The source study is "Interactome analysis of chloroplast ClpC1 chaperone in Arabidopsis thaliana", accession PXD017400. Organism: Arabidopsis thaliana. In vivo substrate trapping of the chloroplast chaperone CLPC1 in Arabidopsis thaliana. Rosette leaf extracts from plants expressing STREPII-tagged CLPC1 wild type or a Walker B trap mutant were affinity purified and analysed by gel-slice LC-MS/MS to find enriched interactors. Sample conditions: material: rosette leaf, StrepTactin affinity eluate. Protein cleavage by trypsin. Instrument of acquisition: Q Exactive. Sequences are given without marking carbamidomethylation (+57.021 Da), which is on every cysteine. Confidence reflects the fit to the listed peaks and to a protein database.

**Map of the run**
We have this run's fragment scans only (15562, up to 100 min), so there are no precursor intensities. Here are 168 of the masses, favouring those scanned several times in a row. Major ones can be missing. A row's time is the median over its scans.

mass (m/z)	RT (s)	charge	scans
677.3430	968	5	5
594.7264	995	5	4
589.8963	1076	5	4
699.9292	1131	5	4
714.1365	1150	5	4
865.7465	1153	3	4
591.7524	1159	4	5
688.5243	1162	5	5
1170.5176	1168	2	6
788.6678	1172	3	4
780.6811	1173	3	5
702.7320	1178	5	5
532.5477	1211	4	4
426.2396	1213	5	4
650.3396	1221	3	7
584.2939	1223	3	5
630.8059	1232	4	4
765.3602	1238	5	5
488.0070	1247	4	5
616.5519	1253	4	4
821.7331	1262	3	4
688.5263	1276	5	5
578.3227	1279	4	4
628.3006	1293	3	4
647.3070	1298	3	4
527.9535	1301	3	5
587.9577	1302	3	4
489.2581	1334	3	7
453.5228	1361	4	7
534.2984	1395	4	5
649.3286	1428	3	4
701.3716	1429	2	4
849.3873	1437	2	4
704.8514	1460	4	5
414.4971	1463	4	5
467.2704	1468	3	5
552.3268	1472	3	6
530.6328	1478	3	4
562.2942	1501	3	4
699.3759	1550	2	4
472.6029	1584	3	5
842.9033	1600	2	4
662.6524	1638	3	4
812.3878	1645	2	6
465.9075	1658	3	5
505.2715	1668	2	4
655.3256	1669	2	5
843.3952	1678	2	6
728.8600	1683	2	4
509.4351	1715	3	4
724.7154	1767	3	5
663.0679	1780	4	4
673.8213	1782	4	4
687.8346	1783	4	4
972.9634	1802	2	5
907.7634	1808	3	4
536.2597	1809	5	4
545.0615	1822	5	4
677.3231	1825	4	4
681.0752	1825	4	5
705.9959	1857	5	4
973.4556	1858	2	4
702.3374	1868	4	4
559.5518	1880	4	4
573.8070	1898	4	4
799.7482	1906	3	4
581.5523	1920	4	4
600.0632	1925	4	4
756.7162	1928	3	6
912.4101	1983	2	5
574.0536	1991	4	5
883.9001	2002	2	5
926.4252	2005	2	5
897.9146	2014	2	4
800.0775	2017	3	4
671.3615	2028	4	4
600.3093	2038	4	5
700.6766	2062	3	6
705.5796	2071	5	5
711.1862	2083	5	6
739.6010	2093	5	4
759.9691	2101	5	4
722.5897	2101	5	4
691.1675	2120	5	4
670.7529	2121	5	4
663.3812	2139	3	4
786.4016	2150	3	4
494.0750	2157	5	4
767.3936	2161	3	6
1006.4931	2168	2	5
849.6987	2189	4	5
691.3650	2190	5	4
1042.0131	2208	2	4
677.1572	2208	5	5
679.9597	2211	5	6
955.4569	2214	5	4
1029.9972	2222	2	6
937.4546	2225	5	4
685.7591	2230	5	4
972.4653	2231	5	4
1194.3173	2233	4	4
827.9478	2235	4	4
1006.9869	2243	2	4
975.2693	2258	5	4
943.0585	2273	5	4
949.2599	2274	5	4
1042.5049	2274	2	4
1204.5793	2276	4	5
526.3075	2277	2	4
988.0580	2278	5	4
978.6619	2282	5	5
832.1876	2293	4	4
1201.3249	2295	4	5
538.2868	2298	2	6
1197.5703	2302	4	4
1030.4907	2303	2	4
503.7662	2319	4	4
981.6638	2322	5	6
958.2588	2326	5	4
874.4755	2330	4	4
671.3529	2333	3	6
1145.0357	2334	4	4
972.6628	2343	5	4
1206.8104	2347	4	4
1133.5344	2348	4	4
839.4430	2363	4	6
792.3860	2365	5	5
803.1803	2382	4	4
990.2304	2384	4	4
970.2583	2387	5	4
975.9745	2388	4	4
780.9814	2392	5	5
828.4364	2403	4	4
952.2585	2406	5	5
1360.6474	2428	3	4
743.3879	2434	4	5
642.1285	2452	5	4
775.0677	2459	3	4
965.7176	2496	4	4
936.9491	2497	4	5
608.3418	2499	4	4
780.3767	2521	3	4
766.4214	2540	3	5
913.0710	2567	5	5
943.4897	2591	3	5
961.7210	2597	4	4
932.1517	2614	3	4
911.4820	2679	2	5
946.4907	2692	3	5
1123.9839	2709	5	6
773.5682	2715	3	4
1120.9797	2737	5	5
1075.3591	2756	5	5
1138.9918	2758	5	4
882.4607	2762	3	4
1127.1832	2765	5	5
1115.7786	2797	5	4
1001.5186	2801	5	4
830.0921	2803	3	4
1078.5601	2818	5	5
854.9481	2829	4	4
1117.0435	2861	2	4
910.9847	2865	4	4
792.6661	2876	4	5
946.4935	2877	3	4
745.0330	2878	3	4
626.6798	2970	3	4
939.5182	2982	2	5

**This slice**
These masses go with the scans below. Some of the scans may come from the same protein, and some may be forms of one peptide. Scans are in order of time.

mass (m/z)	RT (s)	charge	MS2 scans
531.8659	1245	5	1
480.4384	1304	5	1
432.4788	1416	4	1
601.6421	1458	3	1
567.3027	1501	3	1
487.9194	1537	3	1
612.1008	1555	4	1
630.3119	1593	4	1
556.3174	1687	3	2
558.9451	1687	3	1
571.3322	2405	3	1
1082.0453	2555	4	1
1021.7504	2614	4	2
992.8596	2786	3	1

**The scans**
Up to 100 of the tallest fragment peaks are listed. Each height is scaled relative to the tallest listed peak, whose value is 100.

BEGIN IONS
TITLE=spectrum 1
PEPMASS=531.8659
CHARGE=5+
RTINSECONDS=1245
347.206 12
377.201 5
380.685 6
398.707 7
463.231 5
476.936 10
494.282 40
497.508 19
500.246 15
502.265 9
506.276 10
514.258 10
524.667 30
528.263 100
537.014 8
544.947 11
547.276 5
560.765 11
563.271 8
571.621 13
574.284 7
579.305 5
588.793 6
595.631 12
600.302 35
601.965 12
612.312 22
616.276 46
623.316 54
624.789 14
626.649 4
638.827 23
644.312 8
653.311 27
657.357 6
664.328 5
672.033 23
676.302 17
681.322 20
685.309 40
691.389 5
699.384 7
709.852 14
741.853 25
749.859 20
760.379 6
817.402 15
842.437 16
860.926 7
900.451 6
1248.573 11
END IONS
ID: EKHKGSFETIHIQDSTGHEFATR
Assignment confidence: 90%
Competing matches: nothing close
Protein: Small ribosomal subunit protein eS4z (RPS4A, Q93VH9) (or a close relative)
Annotation:
  347.21 y3
  377.20 b3-H2O
  398.71 b7-H2O(2+)
  463.23 b8-H2O(2+)
  494.28 y4
  500.25 y13(3+)
  506.28 b4-NH3
  514.26 b9-NH3(2+)
  528.26 parent-H2O(5+)
  560.77 y10(2+)
  571.62 y15(3+)
  579.31 b10(2+)
  616.28 y11-NH3(2+)
  623.32 y5
  624.79 y11(2+)
  638.83 b11-H2O(2+)
  681.32 y12(2+)
  749.86 y13(2+)
  760.38 y6
  817.40 y7
  860.93 b15-NH3(2+)
  900.45 y8-H2O
  1248.57 y11

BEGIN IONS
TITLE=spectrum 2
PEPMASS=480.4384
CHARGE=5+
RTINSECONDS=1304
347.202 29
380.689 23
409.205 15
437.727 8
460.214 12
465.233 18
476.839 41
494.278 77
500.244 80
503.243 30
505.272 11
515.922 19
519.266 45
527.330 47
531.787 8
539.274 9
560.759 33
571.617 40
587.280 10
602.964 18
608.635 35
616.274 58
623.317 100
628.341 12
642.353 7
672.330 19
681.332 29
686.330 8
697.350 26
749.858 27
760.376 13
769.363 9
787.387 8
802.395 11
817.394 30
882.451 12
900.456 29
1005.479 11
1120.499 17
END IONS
Compared with scan 1, this peptide measures about 257.14 Da lighter. The peaks in common include that scan's y5, y6, y7, y10(2+), y12(2+), y13(2+), y13(3+) and y15(3+).
ID: HKGSFETIHIQDSTGHEFATR
Assignment confidence: 99%
Competing matches: nothing close
Protein: Small ribosomal subunit protein eS4z (RPS4A, Q93VH9) (or a close relative)
Annotation:
  347.20 y3
  380.69 y6(2+)
  409.21 y7(2+)
  465.23 b12(3+)
  476.84 parent-H2O(5+)
  494.28 y4
  500.24 y13(3+)
  503.24 y9(2+)
  519.27 b9(2+)
  539.27 b5-H2O
  560.76 y10(2+)
  571.62 y15(3+)
  616.27 y11-NH3(2+)
  623.32 y5
  672.33 y12-H2O(2+)
  681.33 y12(2+)
  686.33 b6
  697.35 b12(2+)
  749.86 y13(2+)
  760.38 y6
  769.36 b7-H2O
  787.39 b7
  817.39 y7
  882.45 b8-H2O
  900.46 b8
  1005.48 y9
  1120.50 y10

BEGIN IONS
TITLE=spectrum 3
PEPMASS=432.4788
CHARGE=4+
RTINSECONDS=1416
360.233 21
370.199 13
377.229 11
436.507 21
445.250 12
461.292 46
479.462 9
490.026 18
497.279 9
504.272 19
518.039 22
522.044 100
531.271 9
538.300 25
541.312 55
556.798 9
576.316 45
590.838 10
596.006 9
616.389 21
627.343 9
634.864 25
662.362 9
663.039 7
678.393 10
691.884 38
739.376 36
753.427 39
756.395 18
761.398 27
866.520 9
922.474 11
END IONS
ID: TNENFRLLYDTKGR
Assignment confidence: 99%
Competing matches: nothing close
Protein: Small ribosomal subunit protein eS4z (RPS4A, Q93VH9) (or a close relative)
Annotation:
  360.23 y3
  370.20 y6(2+)
  461.29 y4
  576.32 y5
  634.86 y10(2+)
  691.88 y11(2+)
  739.38 y6
  756.40 y12(2+)

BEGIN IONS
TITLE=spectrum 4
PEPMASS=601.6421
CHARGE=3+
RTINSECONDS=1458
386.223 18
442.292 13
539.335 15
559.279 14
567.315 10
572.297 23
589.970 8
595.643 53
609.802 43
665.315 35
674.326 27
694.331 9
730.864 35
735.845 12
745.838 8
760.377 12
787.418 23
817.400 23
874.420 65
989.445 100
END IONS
ID: QTLLETKDGGSTWNPR
Assignment confidence: 99%
Competing matches: nothing close
Protein: Photosystem II stability/assembly factor HCF136, chloroplastic (HCF136, O82660)
Annotation:
  386.22 y3
  559.28 y10(2+)
  567.32 b5-H2O
  572.30 y4
  595.64 parent-H2O(3+)
  609.80 y11(2+)
  665.32 y12-H2O(2+)
  674.33 y12(2+)
  730.86 y13(2+)
  760.38 y6
  787.42 y14(2+)
  817.40 y7
  874.42 y8
  989.45 y9

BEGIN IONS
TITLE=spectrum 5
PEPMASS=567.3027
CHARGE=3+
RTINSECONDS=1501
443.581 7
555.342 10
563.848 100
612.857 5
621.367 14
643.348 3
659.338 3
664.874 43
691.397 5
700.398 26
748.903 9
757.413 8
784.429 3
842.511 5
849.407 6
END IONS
ID: (ac)-GSNASDPAVLKTWRR
Assignment confidence: 90%
Competing matches: nothing close
Protein: MATH domain-containing protein (At1g65150, A0A178WJD9)
Annotation:
  555.34 y9-NH3(2+)
  563.85 y9(2+)
  612.86 y10-NH3(2+)
  621.37 y10(2+)
  664.87 y11(2+)
  691.40 y12-H2O(2+)
  700.40 y12(2+)
  748.90 y13-NH3(2+)
  757.41 y13(2+)
  842.51 y6-NH3

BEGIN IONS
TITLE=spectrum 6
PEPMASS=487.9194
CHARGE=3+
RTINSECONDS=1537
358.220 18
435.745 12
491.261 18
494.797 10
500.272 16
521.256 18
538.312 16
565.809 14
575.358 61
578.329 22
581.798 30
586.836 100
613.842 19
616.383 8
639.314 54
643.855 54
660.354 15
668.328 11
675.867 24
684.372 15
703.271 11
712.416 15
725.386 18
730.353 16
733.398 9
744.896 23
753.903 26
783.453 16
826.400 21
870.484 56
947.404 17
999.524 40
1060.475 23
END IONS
ID: ALDYESAHPFIAK
Assignment confidence: 99%
Competing matches: nothing close
Protein: Probable pectinesterase 68 (PME68, Q8LPF3)
Annotation:
  435.75 y8(2+)
  491.26 y9-H2O(2+)
  500.27 y9(2+)
  575.36 y5
  581.80 y10(2+)
  639.31 y11(2+)
  712.42 y6
  783.45 y7
  870.48 y8
  999.52 y9

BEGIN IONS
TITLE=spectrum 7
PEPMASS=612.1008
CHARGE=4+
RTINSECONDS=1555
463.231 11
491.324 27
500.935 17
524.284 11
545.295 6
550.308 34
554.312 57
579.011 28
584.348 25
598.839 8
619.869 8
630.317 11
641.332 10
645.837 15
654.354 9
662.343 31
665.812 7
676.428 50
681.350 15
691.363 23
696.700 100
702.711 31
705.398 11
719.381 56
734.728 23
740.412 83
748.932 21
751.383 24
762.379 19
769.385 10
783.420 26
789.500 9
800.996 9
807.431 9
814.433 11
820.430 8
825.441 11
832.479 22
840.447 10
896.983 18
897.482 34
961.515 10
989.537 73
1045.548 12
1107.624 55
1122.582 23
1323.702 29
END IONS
ID: LIIQGKNLELSEPIKQHVEEK
Assignment confidence: 99%
Competing matches: nothing close
Protein: Similarity to ribosomal protein 30S subunit (Q9FLV3)
Annotation:
  554.31 y9(2+)
  641.33 y5
  662.34 y11(2+)
  702.71 y18(3+)
  740.41 y19(3+)
  751.38 y6-H2O
  769.39 y6
  783.42 y13(2+)
  896.98 y15(2+)
  897.48 y7
  989.54 y17(2+)
  1107.62 y9
  1323.70 y11

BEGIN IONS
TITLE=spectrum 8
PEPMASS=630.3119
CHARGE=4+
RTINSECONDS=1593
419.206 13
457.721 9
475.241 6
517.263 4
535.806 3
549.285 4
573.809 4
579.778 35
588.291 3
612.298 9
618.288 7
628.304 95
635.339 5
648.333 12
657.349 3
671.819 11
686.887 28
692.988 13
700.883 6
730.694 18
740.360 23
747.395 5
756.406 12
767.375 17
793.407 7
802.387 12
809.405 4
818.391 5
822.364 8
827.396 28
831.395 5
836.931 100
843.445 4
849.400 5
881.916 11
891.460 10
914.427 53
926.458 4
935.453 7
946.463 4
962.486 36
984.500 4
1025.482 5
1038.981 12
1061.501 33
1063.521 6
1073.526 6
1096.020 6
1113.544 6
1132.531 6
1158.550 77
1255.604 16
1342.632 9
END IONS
ID: LSQLANEKYESPPFSSGAHNWR
Assignment confidence: 99%
Competing matches: nothing close
Protein: MATH domain-containing protein (At1g65150, A0A178WJD9)
Annotation:
  419.21 y11(3+)
  457.72 y8(2+)
  475.24 y3
  579.78 y10(2+)
  588.29 y15(3+)
  612.30 y4
  628.30 y11(2+)
  671.82 y12(2+)
  692.99 y18(3+)
  730.69 y19(3+)
  740.36 y6
  802.39 y21(3+)
  827.40 y7
  881.92 y15(2+)
  914.43 y8
  1038.98 y18(2+)
  1061.50 y9
  1158.55 y10
  1255.60 y11
  1342.63 y12

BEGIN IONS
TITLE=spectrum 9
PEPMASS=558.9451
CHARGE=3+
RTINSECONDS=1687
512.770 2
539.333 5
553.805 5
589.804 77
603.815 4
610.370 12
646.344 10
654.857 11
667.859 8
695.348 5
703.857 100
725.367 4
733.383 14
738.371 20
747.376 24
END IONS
ID: YFLRRPETDIDSY
Assignment confidence: 90%
Competing matches: nothing close
Protein: ACT domain-containing protein ACR12 (ACR12, Q9LZ23)
Annotation:
  589.80 b9(2+)
  646.34 b10(2+)
  695.35 b11-NH3(2+)
  703.86 b11(2+)
  738.37 b12-H2O(2+)
  747.38 b12(2+)

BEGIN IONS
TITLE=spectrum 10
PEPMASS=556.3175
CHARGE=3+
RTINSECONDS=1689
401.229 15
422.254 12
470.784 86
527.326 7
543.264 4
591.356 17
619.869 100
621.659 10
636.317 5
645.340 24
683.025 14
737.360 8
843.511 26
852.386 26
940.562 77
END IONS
ID: (pyro)-QFGIGGALPPKKDLSR
Assignment confidence: 90%
Competing matches: nothing close
Protein: Large ribosomal subunit protein eL8z (RPL7AA, P49692) (or a close relative)
Annotation:
  422.25 y7(2+)
  470.78 y8(2+)
  527.33 y9(2+)
  543.26 b6
  591.36 y11(2+)
  619.87 y12(2+)
  843.51 y7
  940.56 y8

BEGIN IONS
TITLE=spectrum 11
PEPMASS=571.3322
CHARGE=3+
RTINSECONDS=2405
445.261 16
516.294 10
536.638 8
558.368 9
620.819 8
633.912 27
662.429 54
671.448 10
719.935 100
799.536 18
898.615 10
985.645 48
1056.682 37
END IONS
ID: SWDGPLASVKLIIQGK
Assignment confidence: 99%
Competing matches: nothing close
Protein: Similarity to ribosomal protein 30S subunit (Q9FLV3)
Annotation:
  558.37 y5
  633.91 y12(2+)
  662.43 y13(2+)
  671.45 y6
  719.94 y14(2+)
  799.54 y7
  898.62 y8
  985.65 y9
  1056.68 y10

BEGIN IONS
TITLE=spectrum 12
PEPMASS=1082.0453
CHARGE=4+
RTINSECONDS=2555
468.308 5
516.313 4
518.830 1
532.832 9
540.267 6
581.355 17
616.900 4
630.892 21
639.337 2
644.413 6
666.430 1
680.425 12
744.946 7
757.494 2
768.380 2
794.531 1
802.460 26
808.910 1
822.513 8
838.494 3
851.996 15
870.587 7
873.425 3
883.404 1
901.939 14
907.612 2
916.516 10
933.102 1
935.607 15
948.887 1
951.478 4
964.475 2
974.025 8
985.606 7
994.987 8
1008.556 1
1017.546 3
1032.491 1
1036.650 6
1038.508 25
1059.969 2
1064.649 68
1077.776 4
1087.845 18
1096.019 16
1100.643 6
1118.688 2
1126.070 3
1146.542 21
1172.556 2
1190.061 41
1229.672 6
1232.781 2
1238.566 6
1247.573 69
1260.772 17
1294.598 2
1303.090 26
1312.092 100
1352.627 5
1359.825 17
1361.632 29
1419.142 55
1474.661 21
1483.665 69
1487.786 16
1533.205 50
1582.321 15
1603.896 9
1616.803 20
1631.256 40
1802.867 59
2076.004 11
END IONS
ID: LKVREPVIEPVVEDVEDSTDSSVGEEEEEDDLIKEIVR
Assignment confidence: 99%
Competing matches: nothing close
Protein: Similarity to ribosomal protein 30S subunit (Q9FLV3)
Annotation:
  468.31 b8(2+)
  516.31 y4
  532.83 b9(2+)
  540.27 internal PVVED
  581.36 b10(2+)
  630.89 b11(2+)
  639.34 internal PVVEDV
  644.41 y5
  680.43 b12(2+)
  744.95 b13(2+)
  757.49 y6
  794.53 a7
  802.46 b14(2+)
  808.91 y13(2+)
  822.51 b7
  852.00 b15(2+)
  870.59 y7
  873.43 y14(2+)
  901.94 y15(2+)
  907.61 a8
  916.52 b16(2+)
  935.61 b8
  951.48 y16(2+)
  974.03 b17(2+)
  985.61 y8
  994.99 y17(2+)
  1017.55 b18(2+)
  1036.65 a9
  1038.51 y18(2+)
  1064.65 b9
  1077.78 parent-NH3(4+)
  1087.85 y29(3+)
  1096.02 y19(2+)
  1100.64 y9
  1146.54 y20(2+)
  1190.06 y21(2+)
  1229.67 y10
  1232.78 a11
  1238.57 y22-H2O(2+)
  1247.57 y22(2+)
  1260.77 b11
  1303.09 y23-H2O(2+)
  1312.09 y23(2+)
  1352.63 y24-H2O(2+)
  1359.83 b12
  1361.63 y24(2+)
  1419.14 y25(2+)
  1474.66 y26-H2O(2+)
  1483.67 y26(2+)
  1533.21 y27(2+)
  1603.90 b14
  1616.80 y13
  1631.26 y29(2+)
  1802.87 y15
  2076.00 y18

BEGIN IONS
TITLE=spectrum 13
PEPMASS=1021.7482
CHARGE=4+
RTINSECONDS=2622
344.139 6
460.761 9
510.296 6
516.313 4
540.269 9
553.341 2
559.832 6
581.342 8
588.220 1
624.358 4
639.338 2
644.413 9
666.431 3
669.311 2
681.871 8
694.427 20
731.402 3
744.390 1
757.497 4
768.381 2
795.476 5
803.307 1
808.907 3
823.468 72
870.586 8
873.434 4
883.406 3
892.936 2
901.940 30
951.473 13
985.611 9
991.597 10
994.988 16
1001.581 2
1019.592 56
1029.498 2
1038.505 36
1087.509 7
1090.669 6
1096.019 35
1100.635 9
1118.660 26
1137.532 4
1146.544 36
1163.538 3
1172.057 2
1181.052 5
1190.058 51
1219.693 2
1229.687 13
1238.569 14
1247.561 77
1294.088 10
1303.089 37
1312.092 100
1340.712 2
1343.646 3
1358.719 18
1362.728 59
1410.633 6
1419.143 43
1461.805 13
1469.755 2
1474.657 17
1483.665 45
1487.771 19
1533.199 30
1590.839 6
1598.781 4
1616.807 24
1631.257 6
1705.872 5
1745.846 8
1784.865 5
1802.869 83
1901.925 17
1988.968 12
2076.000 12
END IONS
Relative to scan 12, the neutral mass is about 241.19 Da lighter. Shared peaks include scan 12's y20(2+), y21(2+), y22(2+), y23(2+), y25(2+), y26(2+), y27(2+) and y29(2+). Moved by the same mass, divided by the ion's charge: scan 12's b8 to 694.43 (b6 here), b9 to 823.47 (b7 here), b10(2+) to 460.76 (b8(2+) here), b11 to 1019.59 (b9 here), b11(2+) to 510.30 (b9(2+) here).
ID: VREPVIEPVVEDVEDSTDSSVGEEEEEDDLIKEIVR
Assignment confidence: 99%
Competing matches: nothing close
Protein: Similarity to ribosomal protein 30S subunit (Q9FLV3)
Annotation:
  460.76 b8(2+)
  510.30 b9(2+)
  516.31 y4
  540.27 internal PVVED
  559.83 b10(2+)
  581.34 b5
  624.36 b11(2+)
  639.34 internal PVVEDV
  644.41 y5
  666.43 a6
  681.87 b12(2+)
  694.43 b6
  731.40 b13(2+)
  744.39 y12(2+)
  757.50 y6
  795.48 a7
  808.91 y13(2+)
  823.47 b7
  870.59 y7
  873.43 y14(2+)
  892.94 y15-H2O(2+)
  901.94 y15(2+)
  951.47 y16(2+)
  985.61 y8
  991.60 a9
  994.99 y17(2+)
  1001.58 b9-H2O
  1019.59 b9
  1029.50 y18-H2O(2+)
  1038.51 y18(2+)
  1087.51 y19-NH3(2+)
  1090.67 a10
  1096.02 y19(2+)
  1100.64 y9
  1118.66 b10
  1137.53 y20-H2O(2+)
  1146.54 y20(2+)
  1181.05 y21-H2O(2+)
  1190.06 y21(2+)
  1229.69 y10
  1238.57 y22-H2O(2+)
  1247.56 y22(2+)
  1303.09 y23-H2O(2+)
  1312.09 y23(2+)
  1340.71 y11-H2O
  1358.72 y11
  1362.73 b12
  1410.63 y25-NH3(2+)
  1419.14 y25(2+)
  1461.81 b13
  1469.76 y12-H2O
  1474.66 y26-H2O(2+)
  1483.67 y26(2+)
  1487.77 y12
  1533.20 y27(2+)
  1590.84 b14
  1598.78 y13-H2O
  1616.81 y13
  1631.26 y29(2+)
  1705.87 b15
  1745.85 y14
  1802.87 y15
  1901.93 y16
  1988.97 y17
  2076.00 y18

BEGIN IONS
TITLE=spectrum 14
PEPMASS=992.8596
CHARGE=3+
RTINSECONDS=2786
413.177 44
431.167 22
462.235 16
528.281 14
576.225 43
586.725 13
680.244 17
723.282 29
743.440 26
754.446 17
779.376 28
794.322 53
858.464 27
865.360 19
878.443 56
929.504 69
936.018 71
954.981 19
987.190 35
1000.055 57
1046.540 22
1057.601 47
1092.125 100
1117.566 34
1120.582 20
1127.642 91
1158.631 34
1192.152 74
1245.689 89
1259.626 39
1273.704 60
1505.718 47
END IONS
ID: (ac)-ATESYEAAIKGLNDLLSTKADLGNVAAAK
Assignment confidence: 99%
Competing matches: nothing close
Protein: Beta carbonic anhydrase 4 (BCA4, Q94CE4)
Annotation:
  576.23 b5-H2O
  723.28 b6
  743.44 y8
  794.32 b7
  858.46 y9
  865.36 b8
  929.50 y10
  936.02 y19(2+)
  987.19 parent-NH3(3+)
  1000.06 y20(2+)
  1057.60 y11
  1092.13 y22(2+)
  1117.57 b21(2+)
  1127.64 y23(2+)
  1158.63 y12
  1192.15 y24(2+)
  1245.69 y13
  1259.63 b24(2+)
  1273.70 y25(2+)
  1505.72 b14

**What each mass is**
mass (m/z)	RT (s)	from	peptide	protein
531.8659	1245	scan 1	EKHKGSFETIHIQDSTGHEFATR	RPS4A (or a close relative)
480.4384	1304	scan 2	HKGSFETIHIQDSTGHEFATR	RPS4A (or a close relative)
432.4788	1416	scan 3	TNENFRLLYDTKGR	RPS4A (or a close relative)
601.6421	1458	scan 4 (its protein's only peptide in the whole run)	QTLLETKDGGSTWNPR	HCF136 (rests on one peptide)
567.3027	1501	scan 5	(ac)-GSNASDPAVLKTWRR	MATH domain-containing protein (A0A178WJD9)
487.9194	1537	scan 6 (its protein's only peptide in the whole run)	ALDYESAHPFIAK	PME68 (rests on one peptide)
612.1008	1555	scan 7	LIIQGKNLELSEPIKQHVEEK	Similarity to ribosomal protein 30S subunit (Q9FLV3)
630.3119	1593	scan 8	LSQLANEKYESPPFSSGAHNWR	MATH domain-containing protein (A0A178WJD9)
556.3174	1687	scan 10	(pyro)-QFGIGGALPPKKDLSR	RPL7AA (or a close relative)
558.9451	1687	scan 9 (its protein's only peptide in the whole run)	YFLRRPETDIDSY	ACR12 (rests on one peptide)
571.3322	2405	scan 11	SWDGPLASVKLIIQGK	Similarity to ribosomal protein 30S subunit (Q9FLV3)
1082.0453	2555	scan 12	LKVREPVIEPVVEDVEDSTDSSVGEEEEEDDLIKEIVR	Similarity to ribosomal protein 30S subunit (Q9FLV3)
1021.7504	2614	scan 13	VREPVIEPVVEDVEDSTDSSVGEEEEEDDLIKEIVR	Similarity to ribosomal protein 30S subunit (Q9FLV3)
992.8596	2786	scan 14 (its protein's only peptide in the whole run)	(ac)-ATESYEAAIKGLNDLLSTKADLGNVAAAK	BCA4 (rests on one peptide)

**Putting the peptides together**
- Scans 1, 2 and 3: 3 peptides of Small ribosomal subunit protein eS4z (RPS4A, Q93VH9). These scans cover residues 95-108 and 199-221 of its 261 residues. Each could also come from a close relative.
- Scans 5 and 8: 2 peptides of MATH domain-containing protein (At1g65150, A0A178WJD9). These scans cover residues 2-16 and 26-47 of its 296 residues.
- Scans 7, 11, 12 and 13: 4 peptides of Similarity to ribosomal protein 30S subunit (Q9FLV3). These scans cover residues 131-161 and 252-289 of its 365 residues.